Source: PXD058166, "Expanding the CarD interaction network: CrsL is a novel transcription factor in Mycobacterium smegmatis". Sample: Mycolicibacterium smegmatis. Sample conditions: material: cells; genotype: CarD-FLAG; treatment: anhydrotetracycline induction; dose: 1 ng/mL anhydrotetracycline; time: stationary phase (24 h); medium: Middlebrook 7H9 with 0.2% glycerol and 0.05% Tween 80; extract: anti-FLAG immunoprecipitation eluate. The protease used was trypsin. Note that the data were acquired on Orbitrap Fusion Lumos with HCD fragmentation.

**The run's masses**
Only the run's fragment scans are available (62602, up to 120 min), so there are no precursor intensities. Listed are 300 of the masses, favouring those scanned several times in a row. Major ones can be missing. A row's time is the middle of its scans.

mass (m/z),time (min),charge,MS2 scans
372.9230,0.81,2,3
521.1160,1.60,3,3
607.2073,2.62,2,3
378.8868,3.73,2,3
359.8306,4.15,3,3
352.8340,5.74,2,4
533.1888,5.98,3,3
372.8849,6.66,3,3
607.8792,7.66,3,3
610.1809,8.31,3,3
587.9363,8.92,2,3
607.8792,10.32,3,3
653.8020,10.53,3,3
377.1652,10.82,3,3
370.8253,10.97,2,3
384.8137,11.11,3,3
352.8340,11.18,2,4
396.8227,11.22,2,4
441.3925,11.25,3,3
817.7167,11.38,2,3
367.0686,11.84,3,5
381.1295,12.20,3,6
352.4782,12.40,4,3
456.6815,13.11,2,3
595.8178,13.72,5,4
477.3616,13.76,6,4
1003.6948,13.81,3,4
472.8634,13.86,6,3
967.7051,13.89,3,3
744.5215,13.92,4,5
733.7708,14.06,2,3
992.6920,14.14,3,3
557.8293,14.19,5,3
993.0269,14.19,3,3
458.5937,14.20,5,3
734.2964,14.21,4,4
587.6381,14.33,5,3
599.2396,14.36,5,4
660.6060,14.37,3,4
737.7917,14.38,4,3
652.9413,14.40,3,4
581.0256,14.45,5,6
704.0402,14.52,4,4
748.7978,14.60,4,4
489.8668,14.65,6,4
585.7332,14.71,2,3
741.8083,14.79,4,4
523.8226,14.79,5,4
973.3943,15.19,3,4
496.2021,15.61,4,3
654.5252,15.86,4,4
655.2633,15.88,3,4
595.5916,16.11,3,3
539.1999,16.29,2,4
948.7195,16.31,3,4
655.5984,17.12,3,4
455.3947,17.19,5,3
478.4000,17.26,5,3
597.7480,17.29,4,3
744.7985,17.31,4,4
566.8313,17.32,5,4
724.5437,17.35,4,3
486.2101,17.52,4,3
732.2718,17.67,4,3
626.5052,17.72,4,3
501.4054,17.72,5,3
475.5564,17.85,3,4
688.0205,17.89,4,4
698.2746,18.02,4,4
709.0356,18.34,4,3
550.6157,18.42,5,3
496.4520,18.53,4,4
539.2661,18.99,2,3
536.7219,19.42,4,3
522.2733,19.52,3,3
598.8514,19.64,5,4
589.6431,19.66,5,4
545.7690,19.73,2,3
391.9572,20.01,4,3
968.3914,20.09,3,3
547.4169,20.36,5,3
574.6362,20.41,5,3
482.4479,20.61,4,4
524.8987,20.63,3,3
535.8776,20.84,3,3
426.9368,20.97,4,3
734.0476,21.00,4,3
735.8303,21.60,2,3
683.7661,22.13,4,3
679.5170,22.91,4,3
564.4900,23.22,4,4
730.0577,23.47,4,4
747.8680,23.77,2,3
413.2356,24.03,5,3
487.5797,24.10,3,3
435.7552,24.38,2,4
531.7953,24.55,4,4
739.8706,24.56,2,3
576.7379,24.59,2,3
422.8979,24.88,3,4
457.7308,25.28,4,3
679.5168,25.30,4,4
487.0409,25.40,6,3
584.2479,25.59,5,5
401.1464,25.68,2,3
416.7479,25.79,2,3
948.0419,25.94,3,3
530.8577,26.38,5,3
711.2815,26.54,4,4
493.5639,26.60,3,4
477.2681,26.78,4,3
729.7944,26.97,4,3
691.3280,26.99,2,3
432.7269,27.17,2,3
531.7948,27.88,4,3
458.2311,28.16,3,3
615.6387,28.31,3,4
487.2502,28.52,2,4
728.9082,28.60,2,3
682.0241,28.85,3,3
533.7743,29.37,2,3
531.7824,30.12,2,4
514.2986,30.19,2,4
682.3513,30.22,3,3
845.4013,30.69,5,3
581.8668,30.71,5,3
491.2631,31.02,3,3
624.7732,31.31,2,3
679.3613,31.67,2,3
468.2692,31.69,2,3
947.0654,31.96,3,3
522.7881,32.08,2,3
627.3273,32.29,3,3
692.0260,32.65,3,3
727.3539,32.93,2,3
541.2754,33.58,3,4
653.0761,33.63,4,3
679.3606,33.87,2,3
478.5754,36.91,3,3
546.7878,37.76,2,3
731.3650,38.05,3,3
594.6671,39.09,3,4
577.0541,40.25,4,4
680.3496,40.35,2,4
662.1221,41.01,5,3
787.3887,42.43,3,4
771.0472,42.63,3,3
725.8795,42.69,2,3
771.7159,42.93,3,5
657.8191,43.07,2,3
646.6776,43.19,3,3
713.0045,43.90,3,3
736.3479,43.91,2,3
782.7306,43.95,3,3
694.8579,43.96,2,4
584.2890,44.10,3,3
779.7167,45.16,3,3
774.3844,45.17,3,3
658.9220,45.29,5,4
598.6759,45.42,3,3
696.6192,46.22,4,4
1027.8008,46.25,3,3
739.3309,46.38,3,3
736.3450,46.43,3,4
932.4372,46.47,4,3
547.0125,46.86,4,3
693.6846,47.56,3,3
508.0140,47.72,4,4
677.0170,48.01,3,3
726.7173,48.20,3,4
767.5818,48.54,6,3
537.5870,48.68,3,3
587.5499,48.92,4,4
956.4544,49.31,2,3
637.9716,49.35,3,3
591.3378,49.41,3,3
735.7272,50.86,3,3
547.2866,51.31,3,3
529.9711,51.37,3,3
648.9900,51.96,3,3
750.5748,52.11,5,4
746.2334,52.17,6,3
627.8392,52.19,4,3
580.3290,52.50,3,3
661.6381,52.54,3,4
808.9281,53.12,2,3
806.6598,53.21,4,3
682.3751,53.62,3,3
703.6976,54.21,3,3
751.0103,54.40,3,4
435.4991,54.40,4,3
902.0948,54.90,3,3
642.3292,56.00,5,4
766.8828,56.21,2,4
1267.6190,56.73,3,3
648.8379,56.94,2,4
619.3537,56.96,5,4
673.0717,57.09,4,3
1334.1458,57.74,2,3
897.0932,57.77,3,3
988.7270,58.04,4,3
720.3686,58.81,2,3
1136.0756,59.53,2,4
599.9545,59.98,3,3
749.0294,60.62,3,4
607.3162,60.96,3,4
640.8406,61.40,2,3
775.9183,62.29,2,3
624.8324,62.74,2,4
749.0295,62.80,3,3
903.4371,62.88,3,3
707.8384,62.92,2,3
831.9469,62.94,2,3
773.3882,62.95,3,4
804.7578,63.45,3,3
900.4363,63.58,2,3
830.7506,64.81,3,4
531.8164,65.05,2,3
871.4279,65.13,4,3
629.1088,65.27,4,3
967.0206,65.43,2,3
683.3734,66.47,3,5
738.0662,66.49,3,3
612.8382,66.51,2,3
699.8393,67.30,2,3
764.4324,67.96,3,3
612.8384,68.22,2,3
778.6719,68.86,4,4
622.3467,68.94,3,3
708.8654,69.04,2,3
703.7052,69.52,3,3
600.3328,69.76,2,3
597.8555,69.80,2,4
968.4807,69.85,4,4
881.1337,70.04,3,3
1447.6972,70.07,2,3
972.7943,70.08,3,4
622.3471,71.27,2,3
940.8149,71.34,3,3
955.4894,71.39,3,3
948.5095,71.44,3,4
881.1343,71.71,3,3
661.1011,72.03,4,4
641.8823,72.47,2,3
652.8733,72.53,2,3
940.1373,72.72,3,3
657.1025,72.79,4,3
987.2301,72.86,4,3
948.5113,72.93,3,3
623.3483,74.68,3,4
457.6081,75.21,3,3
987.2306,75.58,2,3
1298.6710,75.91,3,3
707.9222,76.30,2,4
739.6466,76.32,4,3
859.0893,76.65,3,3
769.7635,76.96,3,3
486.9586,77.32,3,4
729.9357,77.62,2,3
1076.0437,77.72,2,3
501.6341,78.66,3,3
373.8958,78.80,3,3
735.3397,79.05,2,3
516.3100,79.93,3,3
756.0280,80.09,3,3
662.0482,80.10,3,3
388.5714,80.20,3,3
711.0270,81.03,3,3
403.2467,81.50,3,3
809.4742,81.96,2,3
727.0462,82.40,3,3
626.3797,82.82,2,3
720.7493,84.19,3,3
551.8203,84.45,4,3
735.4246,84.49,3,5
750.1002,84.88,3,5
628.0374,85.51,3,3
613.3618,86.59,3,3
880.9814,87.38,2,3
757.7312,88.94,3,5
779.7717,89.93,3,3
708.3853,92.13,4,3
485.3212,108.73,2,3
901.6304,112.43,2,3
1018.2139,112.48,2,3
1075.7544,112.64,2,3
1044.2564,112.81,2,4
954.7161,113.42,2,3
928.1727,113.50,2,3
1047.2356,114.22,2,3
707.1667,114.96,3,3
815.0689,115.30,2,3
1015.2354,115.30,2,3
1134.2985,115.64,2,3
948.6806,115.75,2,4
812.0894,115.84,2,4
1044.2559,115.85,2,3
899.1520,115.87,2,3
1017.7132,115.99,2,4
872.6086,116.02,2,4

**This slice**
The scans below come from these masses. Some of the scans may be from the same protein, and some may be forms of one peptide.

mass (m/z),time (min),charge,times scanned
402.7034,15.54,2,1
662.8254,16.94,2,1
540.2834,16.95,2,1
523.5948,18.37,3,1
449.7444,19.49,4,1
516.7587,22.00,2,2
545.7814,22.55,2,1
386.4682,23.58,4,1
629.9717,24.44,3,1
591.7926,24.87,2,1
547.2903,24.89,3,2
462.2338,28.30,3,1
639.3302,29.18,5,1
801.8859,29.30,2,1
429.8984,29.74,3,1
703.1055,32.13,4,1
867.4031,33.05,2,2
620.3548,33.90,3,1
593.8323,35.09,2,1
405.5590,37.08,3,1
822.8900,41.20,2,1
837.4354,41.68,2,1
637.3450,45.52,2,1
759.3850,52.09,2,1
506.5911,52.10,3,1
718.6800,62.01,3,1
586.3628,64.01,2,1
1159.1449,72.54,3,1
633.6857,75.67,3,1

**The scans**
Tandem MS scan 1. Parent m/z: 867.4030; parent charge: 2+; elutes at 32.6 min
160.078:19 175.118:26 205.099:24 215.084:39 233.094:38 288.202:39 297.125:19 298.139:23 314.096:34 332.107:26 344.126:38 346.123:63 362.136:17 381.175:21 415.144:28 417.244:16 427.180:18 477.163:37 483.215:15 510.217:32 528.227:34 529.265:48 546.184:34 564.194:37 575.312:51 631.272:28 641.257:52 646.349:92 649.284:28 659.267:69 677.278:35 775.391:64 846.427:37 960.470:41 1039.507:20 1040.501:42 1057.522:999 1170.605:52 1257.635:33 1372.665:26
Proposed peptides:
  MTEDSLPNAEAGTEIR: 0.99
Source protein: Integral membrane protein (MSMEG_4209, A0QZZ8)
Fragment annotation: y1 at 175.118, y2 at 288.202, y3 at 417.244, y5 at 575.312, y6 at 646.349, y7 at 775.391, y8 at 846.427, y9 at 960.470, y10 at 1057.522, y10(2+) at 529.265, y11 at 1170.605, y12 at 1257.635, y13 at 1372.665, b2 at 233.094, b3 at 362.136, b4 at 477.163, b5 at 564.194, b6 at 677.278, y10-18 at 1039.507, y10-17 at 1040.501, b2-18 at 215.084, b3-18 at 344.126, b5-18 at 546.184, b6-18 at 659.267, a2 at 205.099, a6 at 649.284, internal-EDS-18 at 314.096, internal-EDS at 332.107, internal-TED at 346.123, internal-PNAEA at 483.215

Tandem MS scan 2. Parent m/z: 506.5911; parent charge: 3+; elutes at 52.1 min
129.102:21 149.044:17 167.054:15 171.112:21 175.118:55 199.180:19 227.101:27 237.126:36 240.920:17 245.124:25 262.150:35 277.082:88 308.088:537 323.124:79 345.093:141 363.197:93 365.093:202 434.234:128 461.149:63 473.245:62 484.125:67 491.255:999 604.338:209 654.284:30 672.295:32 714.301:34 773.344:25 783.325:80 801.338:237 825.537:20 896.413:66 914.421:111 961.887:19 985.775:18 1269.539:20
Proposed peptides:
  SPEWTAELLGATSR: 0.99
Source protein: tRNA pseudouridine synthase A (truA, I7FGI9)
Fragment annotation: y1 at 175.118, y2 at 262.150, y3 at 363.197, y4 at 434.234, y5 at 491.255, y6 at 604.338, b6 at 672.295, b7 at 801.338, b8 at 914.421, y2-17 at 245.124, y5-18 at 473.245, y5-18(2+) at 237.126, b6-18 at 654.284, b7-18 at 783.325, b8-18 at 896.413, a7 at 773.344, internal-LG at 171.112, internal-PE at 227.101, internal-PEWTAE at 714.301

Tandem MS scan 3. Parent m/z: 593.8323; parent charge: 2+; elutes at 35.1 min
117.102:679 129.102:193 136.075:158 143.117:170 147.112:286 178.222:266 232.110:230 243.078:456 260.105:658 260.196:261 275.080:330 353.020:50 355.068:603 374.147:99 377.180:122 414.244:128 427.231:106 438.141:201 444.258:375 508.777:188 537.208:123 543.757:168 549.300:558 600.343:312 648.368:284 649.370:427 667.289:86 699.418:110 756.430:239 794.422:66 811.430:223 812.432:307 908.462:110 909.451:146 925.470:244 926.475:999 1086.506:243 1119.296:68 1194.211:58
Proposed peptides:
  LGPYGVSVPAAR: 0.90
Source protein: Trehalase (MSMEG_4535, A0R0W9)
Fragment annotation: y4 at 414.244, y6 at 600.343, y7 at 699.418, y8 at 756.430, y10(2+) at 508.777, a2 at 143.117, immonium Y at 136.075

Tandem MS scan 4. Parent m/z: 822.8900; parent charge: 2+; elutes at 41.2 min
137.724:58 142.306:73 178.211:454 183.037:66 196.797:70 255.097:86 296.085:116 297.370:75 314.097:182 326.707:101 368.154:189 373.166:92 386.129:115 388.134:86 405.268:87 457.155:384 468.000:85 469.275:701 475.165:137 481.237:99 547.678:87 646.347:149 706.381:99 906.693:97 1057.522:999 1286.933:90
Against scan 1, this peptide measures about 89.03 Da lighter. Shared peaks include scan 1's y6 and y10. Shifted by that mass: scan 1's b4 to 388.134 (b3 here), b5 to 475.165 (b4 here).
Proposed peptides:
  [+42.0106]-TEDSLPNAEAGTEIR: 0.90
Source protein: Integral membrane protein (MSMEG_4209, A0QZZ8)
Fragment annotation: y6 at 646.347, y10 at 1057.522, b3 at 388.134, b4 at 475.165, b2-18 at 255.097, b4-18 at 457.155

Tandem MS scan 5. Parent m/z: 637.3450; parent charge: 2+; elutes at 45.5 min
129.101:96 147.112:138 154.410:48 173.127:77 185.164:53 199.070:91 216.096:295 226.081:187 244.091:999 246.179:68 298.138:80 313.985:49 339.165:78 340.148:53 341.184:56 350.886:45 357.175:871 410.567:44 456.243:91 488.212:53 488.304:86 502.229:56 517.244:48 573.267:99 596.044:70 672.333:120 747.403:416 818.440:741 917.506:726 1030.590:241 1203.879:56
Proposed peptides:
  NEIVAGMAEIVK: 0.99
Source protein: 3-dehydroquinate synthase (aroB, I7G891)
Fragment annotation: y1 at 147.112, y2 at 246.179, y4 at 488.304, y7 at 747.403, y8 at 818.440, y9 at 917.506, y10 at 1030.590, b2 at 244.091, b3 at 357.175, b4 at 456.243, y1-18 at 129.101, b2-18 at 226.081, b3-18 at 339.165, b3-17 at 340.148, a2 at 216.096

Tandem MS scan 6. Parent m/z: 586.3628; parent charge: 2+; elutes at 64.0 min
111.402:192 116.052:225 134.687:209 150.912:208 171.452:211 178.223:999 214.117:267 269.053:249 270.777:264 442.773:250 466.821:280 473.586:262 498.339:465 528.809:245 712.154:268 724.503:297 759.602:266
Proposed peptides:
  VNSFLLPLLR: 0.80
Source protein: D-ribose-binding periplasmic protein RbsB (MSMEG_4172, A0QZW4), if the peptide is right
Fragment annotation: y4 at 498.339, y6 at 724.503, b2 at 214.117

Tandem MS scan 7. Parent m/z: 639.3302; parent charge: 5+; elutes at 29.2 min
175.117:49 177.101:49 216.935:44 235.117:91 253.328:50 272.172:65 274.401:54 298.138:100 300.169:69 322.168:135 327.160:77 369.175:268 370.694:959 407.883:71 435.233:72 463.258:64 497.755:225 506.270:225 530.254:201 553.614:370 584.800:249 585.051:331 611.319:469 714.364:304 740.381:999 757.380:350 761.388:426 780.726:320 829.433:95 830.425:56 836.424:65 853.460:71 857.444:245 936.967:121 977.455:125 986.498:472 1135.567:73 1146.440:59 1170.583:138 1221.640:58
Proposed peptides:
  VAGRTDTGVHATGQVAHVDVPAEALPHAYPR: 0.90
Source protein: tRNA pseudouridine synthase A (truA, I7FGI9)
Fragment annotation: y1 at 175.117, y2 at 272.172, y3 at 435.233, y4 at 506.270, y5(2+) at 322.168, y6 at 740.381, y6(2+) at 370.694, y7 at 853.460, y11 at 1221.640, y11(2+) at 611.319, y11(3+) at 407.883, y15(2+) at 836.424, b9 at 857.444, b10(2+) at 497.755, b16(2+) at 761.388, b17(3+) at 553.614, b19(2+) at 936.967, b20(2+) at 986.498, b24(2+) at 1170.583, b24(3+) at 780.726, internal-PH at 235.117, internal-PAE at 298.138, internal-PAEA at 369.175

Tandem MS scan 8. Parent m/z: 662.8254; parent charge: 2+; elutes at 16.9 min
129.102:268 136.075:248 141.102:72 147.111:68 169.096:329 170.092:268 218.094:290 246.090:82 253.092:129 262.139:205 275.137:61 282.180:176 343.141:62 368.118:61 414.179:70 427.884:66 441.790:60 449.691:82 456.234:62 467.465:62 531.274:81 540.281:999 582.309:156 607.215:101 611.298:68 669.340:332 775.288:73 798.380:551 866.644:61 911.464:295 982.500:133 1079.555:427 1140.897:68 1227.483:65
Proposed peptides:
  NMPAIESGGGHVR: 0.99
Source protein: tRNA pseudouridine synthase A (truA, I7FGI9)
Fragment annotation: y6 at 582.309, y7 at 669.340, y8 at 798.380, y9 at 911.464, y9(2+) at 456.234, y10 at 982.500, y11 at 1079.555, y11(2+) at 540.281, b2 at 246.090, b3 at 343.141, b4 at 414.179, y11-18(2+) at 531.274, a2 at 218.094, internal-PA-28 at 141.102, internal-PA at 169.096, internal-PAI at 282.180

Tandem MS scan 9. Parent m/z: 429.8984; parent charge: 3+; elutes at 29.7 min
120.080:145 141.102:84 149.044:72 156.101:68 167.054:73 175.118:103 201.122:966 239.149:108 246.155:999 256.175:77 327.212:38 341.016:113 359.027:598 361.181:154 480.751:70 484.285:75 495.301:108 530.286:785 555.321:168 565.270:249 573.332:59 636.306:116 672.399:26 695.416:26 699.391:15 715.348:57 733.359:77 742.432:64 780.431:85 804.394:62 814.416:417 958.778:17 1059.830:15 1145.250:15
Proposed peptides:
  DIVRAPAGFDAR: 0.99
Source protein: tRNA pseudouridine synthase A (truA, I7FGI9)
Fragment annotation: y1 at 175.118, y2 at 246.155, y3 at 361.181, y5 at 565.270, y6 at 636.306, y7 at 733.359, y8 at 804.394, y9(2+) at 480.751, y10(2+) at 530.286, b4 at 484.285, b5 at 555.321, b8 at 780.431, y7-18 at 715.348, a2 at 201.122, internal-VR at 256.175, internal-VRA at 327.212, immonium F at 120.080

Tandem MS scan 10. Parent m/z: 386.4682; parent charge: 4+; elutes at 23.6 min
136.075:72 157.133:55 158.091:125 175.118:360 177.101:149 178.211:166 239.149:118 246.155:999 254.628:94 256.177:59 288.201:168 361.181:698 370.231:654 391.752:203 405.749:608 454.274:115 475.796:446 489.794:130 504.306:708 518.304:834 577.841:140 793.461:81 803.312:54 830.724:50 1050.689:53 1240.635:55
Compared with scan 9, this peptide measures about 255.17 Da heavier. Shared peaks include scan 9's y1, y2 and y3.
Proposed peptides:
  VRDIVRAPAGFDAR: 0.99
Source protein: tRNA pseudouridine synthase A (truA, I7FGI9)
Fragment annotation: y1 at 175.118, y2 at 246.155, y3 at 361.181, y4(2+) at 254.628, b2 at 256.177, b6(2+) at 370.231, b7(2+) at 405.749, b8(2+) at 454.274, b9(2+) at 489.794, b10(2+) at 518.304, y1-17 at 158.091, b2-17 at 239.149, b3-18(2+) at 177.101, b7-17 at 793.461

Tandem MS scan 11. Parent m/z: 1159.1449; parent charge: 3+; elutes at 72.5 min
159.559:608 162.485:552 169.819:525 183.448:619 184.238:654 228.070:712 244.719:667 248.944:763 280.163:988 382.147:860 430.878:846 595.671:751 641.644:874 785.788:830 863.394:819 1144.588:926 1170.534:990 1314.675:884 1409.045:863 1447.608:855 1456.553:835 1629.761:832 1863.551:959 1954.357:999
Proposed peptides: no reliable match

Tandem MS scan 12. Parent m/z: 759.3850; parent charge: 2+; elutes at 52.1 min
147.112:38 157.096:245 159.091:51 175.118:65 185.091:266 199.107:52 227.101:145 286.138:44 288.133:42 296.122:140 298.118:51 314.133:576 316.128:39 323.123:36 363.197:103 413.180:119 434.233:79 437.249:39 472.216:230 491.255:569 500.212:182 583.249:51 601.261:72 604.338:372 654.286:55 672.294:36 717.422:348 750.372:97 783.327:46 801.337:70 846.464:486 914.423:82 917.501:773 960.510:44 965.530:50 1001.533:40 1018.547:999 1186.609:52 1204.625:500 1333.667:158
Same neutral mass as scan 2, at another charge and at about the same time. Shared peaks include that scan's b6, b7, b8, y1, y3, y4, y5 and y6.
Proposed peptides:
  SPEWTAELLGATSR: 0.99
Source protein: tRNA pseudouridine synthase A (truA, I7FGI9)
Fragment annotation: y1 at 175.118, y3 at 363.197, y4 at 434.233, y5 at 491.255, y6 at 604.338, y7 at 717.422, y8 at 846.464, y9 at 917.501, y10 at 1018.547, y11 at 1204.625, y12 at 1333.667, b2 at 185.091, b3 at 314.133, b4 at 500.212, b5 at 601.261, b6 at 672.294, b7 at 801.337, b8 at 914.423, y11-18 at 1186.609, b3-18 at 296.122, b5-18 at 583.249, b6-18 at 654.286, b7-18 at 783.327, a2 at 157.096, a3 at 286.138, a4 at 472.216, precursor-18(2+) at 750.372, internal-PE-28 at 199.107, internal-PE at 227.101, internal-WT at 288.133, internal-EW-18 at 298.118, internal-EW at 316.128, internal-PEW at 413.180, immonium W at 159.091

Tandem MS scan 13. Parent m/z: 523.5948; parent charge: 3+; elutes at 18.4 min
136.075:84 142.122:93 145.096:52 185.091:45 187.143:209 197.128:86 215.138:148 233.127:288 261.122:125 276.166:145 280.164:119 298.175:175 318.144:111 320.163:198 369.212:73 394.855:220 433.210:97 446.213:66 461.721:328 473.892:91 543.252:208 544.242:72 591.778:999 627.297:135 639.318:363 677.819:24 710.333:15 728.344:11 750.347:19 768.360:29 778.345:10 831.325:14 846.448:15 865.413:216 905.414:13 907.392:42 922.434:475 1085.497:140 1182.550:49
Proposed peptides:
  LTTAPYGPEPHETR: 0.99
Source protein: tRNA pseudouridine synthase A (truA, I7FGI9)
Fragment annotation: y2 at 276.166, y5 at 639.318, y5(2+) at 320.163, y6 at 768.360, y7 at 865.413, y7(2+) at 433.210, y8 at 922.434, y8(2+) at 461.721, y9 at 1085.497, y9(2+) at 543.252, y10 at 1182.550, y10(2+) at 591.778, y11(2+) at 627.297, y12(2+) at 677.819, y13(2+) at 728.344, b2 at 215.138, y6-18 at 750.347, y8-17 at 905.414, b2-18 at 197.128, b3-18 at 298.175, b4-18 at 369.212, a2 at 187.143, internal-PY-28 at 233.127, internal-PY at 261.122, internal-PYG at 318.144, internal-PYGPE at 544.242, immonium Y at 136.075

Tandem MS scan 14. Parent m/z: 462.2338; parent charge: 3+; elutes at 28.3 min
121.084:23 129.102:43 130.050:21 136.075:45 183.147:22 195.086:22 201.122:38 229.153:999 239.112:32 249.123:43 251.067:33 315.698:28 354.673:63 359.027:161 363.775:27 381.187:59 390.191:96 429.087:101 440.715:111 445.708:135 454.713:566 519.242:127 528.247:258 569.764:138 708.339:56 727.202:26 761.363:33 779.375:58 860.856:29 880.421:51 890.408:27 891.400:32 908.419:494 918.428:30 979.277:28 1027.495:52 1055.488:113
Proposed peptides:
  HTRPTDAEFTPL: 0.99
Source protein: tRNA pseudouridine synthase A (truA, I7FGI9)
Fragment annotation: y2 at 229.153, b2 at 239.112, b6 at 708.339, b6(2+) at 354.673, b7 at 779.375, b7(2+) at 390.191, b8 at 908.419, b8(2+) at 454.713, b9 at 1055.488, b9(2+) at 528.247, b7-18 at 761.363, b7-18(2+) at 381.187, b8-18 at 890.408, b8-18(2+) at 445.708, b9-18(2+) at 519.242, b10-18(2+) at 569.764, a8 at 880.421, a9 at 1027.495, internal-FT at 249.123

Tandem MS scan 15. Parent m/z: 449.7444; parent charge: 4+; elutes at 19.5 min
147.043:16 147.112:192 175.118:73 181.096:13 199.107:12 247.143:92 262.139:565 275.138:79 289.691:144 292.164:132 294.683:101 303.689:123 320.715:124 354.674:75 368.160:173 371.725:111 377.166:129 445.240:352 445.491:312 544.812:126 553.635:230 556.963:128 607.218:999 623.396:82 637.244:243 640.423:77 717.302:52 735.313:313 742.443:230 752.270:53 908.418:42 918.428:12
Compared with scan 14, the neutral mass is about 411.27 Da heavier. Shared peaks include scan 14's b6(2+) and b8. Shifted by that mass: that scan's y2 to 640.423 (y5 here).
Proposed peptides:
  HTRPTDAEFTPLVRR: 0.90
Source protein: tRNA pseudouridine synthase A (truA, I7FGI9)
Fragment annotation: y1 at 175.118, y5 at 640.423, y5(2+) at 320.715, y9(2+) at 544.812, y14(3+) at 553.635, b6(2+) at 354.674, b8 at 908.418, y5-17 at 623.396, precursor-18(4+) at 445.240, precursor-17(4+) at 445.491

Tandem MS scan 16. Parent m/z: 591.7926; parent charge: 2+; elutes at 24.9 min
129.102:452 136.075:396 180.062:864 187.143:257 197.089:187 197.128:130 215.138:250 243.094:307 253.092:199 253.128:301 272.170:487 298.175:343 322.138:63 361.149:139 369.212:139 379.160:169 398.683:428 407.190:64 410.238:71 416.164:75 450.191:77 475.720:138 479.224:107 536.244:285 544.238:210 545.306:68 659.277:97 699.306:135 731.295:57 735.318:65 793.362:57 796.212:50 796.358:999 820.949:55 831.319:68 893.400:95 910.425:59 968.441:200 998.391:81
Relative to scan 13, the neutral mass is about 386.19 Da lighter. Shared peaks include that scan's b2. Shifted by that mass: that scan's y5 to 253.128 (y2 here), y7 to 479.224 (y4 here), y8 to 536.244 (y5 here), y9 to 699.306 (y6 here), y10 to 796.358 (y7 here).
Proposed peptides:
  LTTAPYGPEPH: 0.99
Source protein: tRNA pseudouridine synthase A (truA, I7FGI9)
Fragment annotation: y2 at 253.128, y4 at 479.224, y5 at 536.244, y6 at 699.306, y7 at 796.358, y7(2+) at 398.683, y9 at 968.441, b2 at 215.138, y9-18(2+) at 475.720, b2-18 at 197.128, b3-18 at 298.175, b4-18 at 369.212, a2 at 187.143, internal-PYGPE at 544.238, immonium Y at 136.075

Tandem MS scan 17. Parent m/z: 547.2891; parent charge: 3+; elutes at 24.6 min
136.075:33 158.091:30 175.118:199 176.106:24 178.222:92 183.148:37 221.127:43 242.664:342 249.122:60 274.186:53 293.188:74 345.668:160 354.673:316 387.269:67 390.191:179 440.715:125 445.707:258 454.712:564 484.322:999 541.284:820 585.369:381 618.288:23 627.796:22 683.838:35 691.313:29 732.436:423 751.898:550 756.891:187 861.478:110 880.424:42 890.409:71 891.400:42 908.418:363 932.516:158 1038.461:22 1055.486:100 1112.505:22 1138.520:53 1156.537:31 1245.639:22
Against scan 15, the neutral mass is about 156.10 Da lighter. The peaks in common include that scan's b6(2+), b8 and y1. Shifted by that mass, divided by the ion's charge: scan 15's y5 to 484.322 (y4 here), y5(2+) to 242.664 (y4(2+) here).
Proposed peptides:
  HTRPTDAEFTPLVR: 0.99
Source protein: tRNA pseudouridine synthase A (truA, I7FGI9)
Fragment annotation: y1 at 175.118, y2 at 274.186, y3 at 387.269, y4 at 484.322, y4(2+) at 242.664, y5 at 585.369, y5(2+) at 293.188, y6 at 732.436, y7 at 861.478, y8 at 932.516, y11 at 1245.639, y13(2+) at 751.898, b6(2+) at 354.673, b7(2+) at 390.191, b8 at 908.418, b8(2+) at 454.712, b9 at 1055.486, b10 at 1156.537, b12(2+) at 683.838, y1-17 at 158.091, b6-17 at 691.313, b6-18(2+) at 345.668, b8-18 at 890.409, b8-18(2+) at 445.707, b9-17 at 1038.461, b10-18 at 1138.520, b11-18(2+) at 618.288, a8 at 880.424, precursor-18(3+) at 541.284, internal-FT-28 at 221.127, internal-FT at 249.122

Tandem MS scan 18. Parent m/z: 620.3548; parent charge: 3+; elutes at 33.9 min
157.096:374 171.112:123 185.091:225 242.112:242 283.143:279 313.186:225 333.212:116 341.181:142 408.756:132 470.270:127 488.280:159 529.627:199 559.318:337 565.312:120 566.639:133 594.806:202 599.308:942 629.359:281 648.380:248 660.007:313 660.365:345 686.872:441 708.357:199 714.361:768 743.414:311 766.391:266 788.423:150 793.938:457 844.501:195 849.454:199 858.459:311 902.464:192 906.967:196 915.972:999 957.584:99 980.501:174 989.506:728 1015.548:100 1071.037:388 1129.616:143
Proposed peptides:
  VAVLHQPVLNQTAEAIR: 0.99
Source protein: 3-dehydroquinate synthase (aroB, I7G891)
Fragment annotation: y4 at 488.280, y5 at 559.318, y6 at 660.365, y7 at 788.423, y8 at 902.464, y9 at 1015.548, b2 at 171.112, b6 at 648.380, b8 at 844.501, b9 at 957.584, y4-18 at 470.270
Likely also present: SPGVYFDETIDKSTEKTLHSVK/4 at m/z 621.07, with b2 at 185.091, b3 at 242.112, y3 at 333.212, b4 at 341.181, y10 at 1129.616

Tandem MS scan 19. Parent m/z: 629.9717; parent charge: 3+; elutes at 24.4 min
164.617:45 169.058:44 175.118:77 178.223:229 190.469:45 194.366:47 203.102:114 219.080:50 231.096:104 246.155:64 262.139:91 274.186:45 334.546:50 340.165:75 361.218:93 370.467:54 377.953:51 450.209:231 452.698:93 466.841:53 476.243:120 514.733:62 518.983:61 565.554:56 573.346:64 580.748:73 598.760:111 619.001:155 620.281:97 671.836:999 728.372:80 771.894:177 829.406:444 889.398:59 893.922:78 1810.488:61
Proposed peptides:
  TEDSLPNAEAGTEIRER: 0.90
Source protein: Integral membrane protein (MSMEG_4209, A0QZZ8)
Fragment annotation: y1 at 175.118, y4 at 573.346, y12(2+) at 671.836, y13(2+) at 728.372, y14(2+) at 771.894, y15(2+) at 829.406, y16(2+) at 893.922, b2 at 231.096, a2 at 203.102

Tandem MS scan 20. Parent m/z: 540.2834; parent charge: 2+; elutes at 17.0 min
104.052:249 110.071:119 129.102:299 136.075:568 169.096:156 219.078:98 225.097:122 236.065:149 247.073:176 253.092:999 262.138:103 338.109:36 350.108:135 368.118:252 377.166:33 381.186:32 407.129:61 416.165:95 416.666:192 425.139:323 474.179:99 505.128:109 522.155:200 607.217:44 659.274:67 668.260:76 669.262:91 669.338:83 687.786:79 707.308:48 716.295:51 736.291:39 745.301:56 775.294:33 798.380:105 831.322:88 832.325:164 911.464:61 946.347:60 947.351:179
Against scan 8, this peptide measures about 245.08 Da lighter. Shared peaks include that scan's y7, y8 and y9. Moved by the same mass: that scan's b4 to 169.096 (b2 here).
Proposed peptides:
  PAIESGGGHVR: 0.90
Source protein: tRNA pseudouridine synthase A (truA, I7FGI9)
Fragment annotation: y7 at 669.338, y8 at 798.380, y9 at 911.464, b2 at 169.096, immonium H at 110.071

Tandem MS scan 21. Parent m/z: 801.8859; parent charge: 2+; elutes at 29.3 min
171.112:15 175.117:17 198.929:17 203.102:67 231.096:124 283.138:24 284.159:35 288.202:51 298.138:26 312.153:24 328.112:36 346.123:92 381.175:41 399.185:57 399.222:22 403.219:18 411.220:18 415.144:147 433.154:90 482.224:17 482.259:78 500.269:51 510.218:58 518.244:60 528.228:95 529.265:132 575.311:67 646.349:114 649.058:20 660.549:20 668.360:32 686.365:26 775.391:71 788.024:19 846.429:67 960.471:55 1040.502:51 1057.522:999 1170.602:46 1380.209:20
Against scan 4, this peptide measures about 42.01 Da lighter. The peaks in common include scan 4's y6 and y10. Shifted by that mass: scan 4's b3 to 346.123, b4 to 433.154.
Proposed peptides:
  TEDSLPNAEAGTEIR: 0.99
Source protein: Integral membrane protein (MSMEG_4209, A0QZZ8)
Fragment annotation: y1 at 175.117, y2 at 288.202, y5 at 575.311, y6 at 646.349, y7 at 775.391, y8 at 846.429, y9 at 960.471, y10 at 1057.522, y10(2+) at 529.265, y11 at 1170.602, b2 at 231.096, b3 at 346.123, b4 at 433.154, y10-17 at 1040.502, b3-18 at 328.112, b4-18 at 415.144, b5-18 at 528.228, a2 at 203.102, internal-PNA at 283.138

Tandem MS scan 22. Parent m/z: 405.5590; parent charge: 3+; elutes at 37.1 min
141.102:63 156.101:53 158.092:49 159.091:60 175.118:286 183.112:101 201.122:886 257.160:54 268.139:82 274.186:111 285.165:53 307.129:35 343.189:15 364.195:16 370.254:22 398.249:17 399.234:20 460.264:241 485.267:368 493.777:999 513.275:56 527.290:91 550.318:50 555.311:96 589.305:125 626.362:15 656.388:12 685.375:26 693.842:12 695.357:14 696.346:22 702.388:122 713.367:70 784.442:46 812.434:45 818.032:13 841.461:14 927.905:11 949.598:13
Proposed peptides:
  DLQRLEWVR: 0.99
Source protein: tRNA pseudouridine synthase A (truA, I7FGI9)
Fragment annotation: y1 at 175.118, y2 at 274.186, y3 at 460.264, y4 at 589.305, y5 at 702.388, y7(2+) at 493.777, y8(2+) at 550.318, b4 at 513.275, b5 at 626.362, y1-17 at 158.092, y2-17 at 257.160, y6-17 at 841.461, y7-17(2+) at 485.267, a2 at 201.122, internal-QR at 285.165, internal-LQR at 398.249, internal-RLE at 399.234, internal-QRLE at 527.290, immonium W at 159.091

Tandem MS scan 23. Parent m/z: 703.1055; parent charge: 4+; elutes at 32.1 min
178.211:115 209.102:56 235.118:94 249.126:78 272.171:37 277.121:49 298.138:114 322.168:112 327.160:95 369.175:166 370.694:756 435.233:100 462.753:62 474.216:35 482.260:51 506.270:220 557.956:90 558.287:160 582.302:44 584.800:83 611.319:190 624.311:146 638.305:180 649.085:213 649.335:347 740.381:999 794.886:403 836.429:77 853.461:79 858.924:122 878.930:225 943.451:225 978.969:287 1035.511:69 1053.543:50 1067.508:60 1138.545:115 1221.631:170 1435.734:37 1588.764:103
Relative to scan 7, this peptide measures about 383.22 Da lighter. The peaks in common include scan 7's y4, y5(2+), y6, y6(2+), y7, y11, y11(2+) and y15(2+). Shifted by that mass, divided by the ion's charge: scan 7's b9 to 474.216 (b5 here), b20(2+) to 794.886 (b16(2+) here), b24(2+) to 978.969 (b20(2+) here).
Proposed peptides:
  TDTGVHATGQVAHVDVPAEALPHAYPR: 0.99
Source protein: tRNA pseudouridine synthase A (truA, I7FGI9)
Fragment annotation: y2 at 272.171, y3 at 435.233, y4 at 506.270, y5(2+) at 322.168, y6 at 740.381, y6(2+) at 370.694, y7 at 853.461, y8(2+) at 462.753, y9 at 1053.543, y11 at 1221.631, y11(2+) at 611.319, y13 at 1435.734, y15(2+) at 836.429, y15(3+) at 557.956, y25(4+) at 649.085, b5 at 474.216, b11 at 1067.508, b12 at 1138.545, b13(2+) at 638.305, b16 at 1588.764, b16(2+) at 794.886, b18(2+) at 878.930, b19(2+) at 943.451, b20(2+) at 978.969, b21(2+) at 1035.511, internal-HA at 209.102, internal-PH at 235.118, internal-PAE at 298.138, internal-PAEA at 369.175, internal-PAEAL at 482.260, y15(3+) isotope at 558.287, y25(4+) isotope at 649.335

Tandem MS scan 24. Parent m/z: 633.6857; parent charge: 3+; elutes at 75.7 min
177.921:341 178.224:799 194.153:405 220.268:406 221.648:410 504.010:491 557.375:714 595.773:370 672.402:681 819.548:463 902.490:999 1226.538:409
Proposed peptides:
  ATVLAIADELTEDGLVLR: 0.60
Source protein: Trehalase (MSMEG_4535, A0R0W9), if the peptide is right
Fragment annotation: y5 at 557.375, y6 at 672.402, y8 at 902.490

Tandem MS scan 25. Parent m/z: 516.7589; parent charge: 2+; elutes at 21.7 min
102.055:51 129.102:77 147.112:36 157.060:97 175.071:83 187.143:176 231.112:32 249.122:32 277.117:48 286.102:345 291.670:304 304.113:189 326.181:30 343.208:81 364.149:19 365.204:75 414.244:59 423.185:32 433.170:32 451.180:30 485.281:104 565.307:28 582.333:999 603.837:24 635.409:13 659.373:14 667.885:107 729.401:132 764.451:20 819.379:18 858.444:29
Proposed peptides:
  SSEFPAAPAR: 0.99
Source protein: tRNA pseudouridine synthase A (truA, I7FGI9)
Fragment annotation: y3 at 343.208, y4 at 414.244, y5 at 485.281, y6 at 582.333, y6(2+) at 291.670, y7 at 729.401, y7(2+) at 365.204, y8 at 858.444, b2 at 175.071, b3 at 304.113, b4 at 451.180, y3-17 at 326.181, y6-17 at 565.307, b2-18 at 157.060, b3-18 at 286.102, b4-18 at 433.170, a4 at 423.185, internal-EF-28 at 249.122, internal-EF at 277.117, internal-SEF at 364.149, immonium E at 102.055

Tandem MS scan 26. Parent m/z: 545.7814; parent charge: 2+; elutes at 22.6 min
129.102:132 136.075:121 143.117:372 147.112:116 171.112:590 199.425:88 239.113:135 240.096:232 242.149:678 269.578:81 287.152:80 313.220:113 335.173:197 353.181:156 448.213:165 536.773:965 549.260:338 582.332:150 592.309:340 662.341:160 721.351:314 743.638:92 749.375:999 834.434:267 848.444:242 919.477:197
Proposed peptides:
  QQIEGSIGMK: 0.99
Source protein: ATP synthase subunit a (atpB, I7FIR3)
Fragment annotation: y1 at 147.112, y3 at 335.173, y6 at 592.309, y7 at 721.351, y8 at 834.434, y1-18 at 129.102, b2-18 at 239.113, b2-17 at 240.096, b3-17 at 353.181, precursor-18(2+) at 536.773
Likely also present: VAAVSLTGSER/2 at m/z 545.30, with b2 at 171.112, b3 at 242.149, y4 at 448.213, y5 at 549.260, y6 at 662.341, y7 at 749.375, y8 at 848.444, y9 at 919.477

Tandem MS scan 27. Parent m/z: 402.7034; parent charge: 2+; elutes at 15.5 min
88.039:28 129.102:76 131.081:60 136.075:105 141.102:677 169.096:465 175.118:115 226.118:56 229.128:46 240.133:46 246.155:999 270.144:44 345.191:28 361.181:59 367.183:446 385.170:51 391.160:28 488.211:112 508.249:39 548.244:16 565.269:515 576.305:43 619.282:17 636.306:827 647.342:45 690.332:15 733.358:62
Relative to scan 9, the neutral mass is about 483.28 Da lighter. The peaks in common include scan 9's y1, y2, y3, y5, y6 and y7.
Proposed peptides:
  APAGFDAR: 0.99
Source protein: tRNA pseudouridine synthase A (truA, I7FGI9)
Fragment annotation: y1 at 175.118, y2 at 246.155, y3 at 361.181, y4 at 508.249, y5 at 565.269, y6 at 636.306, y7 at 733.358, y7(2+) at 367.183, b2 at 169.096, b3 at 240.133, y2-17 at 229.128, y5-17 at 548.244, y6-17 at 619.282, a2 at 141.102, internal-PAG at 226.118, internal-AGFD at 391.160, internal-PAGFD at 488.211, immonium D at 88.039

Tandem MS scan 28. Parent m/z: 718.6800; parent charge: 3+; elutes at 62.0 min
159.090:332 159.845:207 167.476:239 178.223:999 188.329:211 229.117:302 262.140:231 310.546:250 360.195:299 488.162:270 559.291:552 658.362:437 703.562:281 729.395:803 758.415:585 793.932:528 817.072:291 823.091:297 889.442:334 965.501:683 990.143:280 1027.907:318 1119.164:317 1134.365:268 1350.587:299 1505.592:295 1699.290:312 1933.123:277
Proposed peptides:
  LDIAYDGTDFAGWAVQAGQR: 0.90
Source protein: tRNA pseudouridine synthase A (truA, I7FGI9)
Fragment annotation: y3 at 360.195, y5 at 559.291, y6 at 658.362, y7 at 729.395, b2 at 229.117, immonium W at 159.090

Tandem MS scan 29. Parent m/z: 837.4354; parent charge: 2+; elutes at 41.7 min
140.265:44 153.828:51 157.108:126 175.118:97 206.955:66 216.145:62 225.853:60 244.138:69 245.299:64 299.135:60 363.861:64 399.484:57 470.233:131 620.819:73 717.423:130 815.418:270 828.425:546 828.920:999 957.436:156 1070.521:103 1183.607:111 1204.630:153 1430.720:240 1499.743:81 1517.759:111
Against scan 12, this peptide measures about 156.10 Da heavier. Recurring here: that scan's y1, y7 and y11. Shifted by that mass: scan 12's b3 to 470.233 (b4 here), b7 to 957.436 (b8 here), b8 to 1070.521 (b9 here).
Proposed peptides:
  RSPEWTAELLGATSR: 0.99
Source protein: tRNA pseudouridine synthase A (truA, I7FGI9)
Fragment annotation: y1 at 175.118, y7 at 717.423, y11 at 1204.630, y13 at 1430.720, y14 at 1517.759, b2 at 244.138, b4 at 470.233, b8 at 957.436, b9 at 1070.521, b10 at 1183.607, b11(2+) at 620.819, b14 at 1499.743, y1-18 at 157.108, a2 at 216.145, precursor-18(2+) at 828.425, precursor-17(2+) at 828.920

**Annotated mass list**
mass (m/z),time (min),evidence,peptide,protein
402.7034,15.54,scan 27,APAGFDAR,truA
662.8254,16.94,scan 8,NMPAIESGGGHVR,truA
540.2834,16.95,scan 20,PAIESGGGHVR,truA
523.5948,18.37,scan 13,LTTAPYGPEPHETR,truA
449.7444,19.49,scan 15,HTRPTDAEFTPLVRR,truA
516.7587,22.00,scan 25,SSEFPAAPAR,truA
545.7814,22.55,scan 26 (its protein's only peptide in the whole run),QQIEGSIGMK,atpB (rests on one peptide)
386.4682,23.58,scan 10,VRDIVRAPAGFDAR,truA
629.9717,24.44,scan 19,TEDSLPNAEAGTEIRER,Integral membrane protein (A0QZZ8)
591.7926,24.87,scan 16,LTTAPYGPEPH,truA
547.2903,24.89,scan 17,HTRPTDAEFTPLVR,truA
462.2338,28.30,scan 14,HTRPTDAEFTPL,truA
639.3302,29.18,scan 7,VAGRTDTGVHATGQVAHVDVPAEALPHAYPR,truA
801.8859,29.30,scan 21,TEDSLPNAEAGTEIR,Integral membrane protein (A0QZZ8)
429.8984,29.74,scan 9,DIVRAPAGFDAR,truA
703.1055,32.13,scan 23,TDTGVHATGQVAHVDVPAEALPHAYPR,truA
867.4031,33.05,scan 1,MTEDSLPNAEAGTEIR,Integral membrane protein (A0QZZ8)
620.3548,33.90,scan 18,VAVLHQPVLNQTAEAIR,aroB
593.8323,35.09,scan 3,LGPYGVSVPAAR,MSMEG_4535
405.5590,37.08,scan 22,DLQRLEWVR,truA
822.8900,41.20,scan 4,[+42.0106]-TEDSLPNAEAGTEIR,Integral membrane protein (A0QZZ8)
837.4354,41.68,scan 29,RSPEWTAELLGATSR,truA
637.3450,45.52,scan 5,NEIVAGMAEIVK,aroB
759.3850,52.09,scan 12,SPEWTAELLGATSR,truA
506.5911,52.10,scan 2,SPEWTAELLGATSR,truA
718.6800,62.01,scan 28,LDIAYDGTDFAGWAVQAGQR,truA
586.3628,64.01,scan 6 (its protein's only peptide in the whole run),VNSFLLPLLR (uncertain),"D-ribose-binding periplasmic protein RbsB (A0QZW4), if the peptide is right (rests on one peptide)"
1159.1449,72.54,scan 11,unknown,-
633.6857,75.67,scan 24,ATVLAIADELTEDGLVLR (uncertain),"MSMEG_4535, if the peptide is right"

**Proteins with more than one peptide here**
- Scans 1, 4, 19 and 21: 3 peptides of Integral membrane protein (MSMEG_4209, A0QZZ8). These scans cover residues 1-18 of its 178 residues.
- Scans 2, 7, 8, 9, 10, 12, 13, 14, 15, 16, 17, 20, 22, 23, 25, 27, 28 and 29: 17 peptides of tRNA pseudouridine synthase A (truA, I7FGI9). These scans cover residues 11-23, 26-45, 67-112, 123-136, 148-161, 203-211 and 245-269 of its 302 residues.
- Scans 5 and 18: 2 peptides of 3-dehydroquinate synthase (aroB, I7G891). These scans cover residues 37-53 and 175-186 of its 377 residues.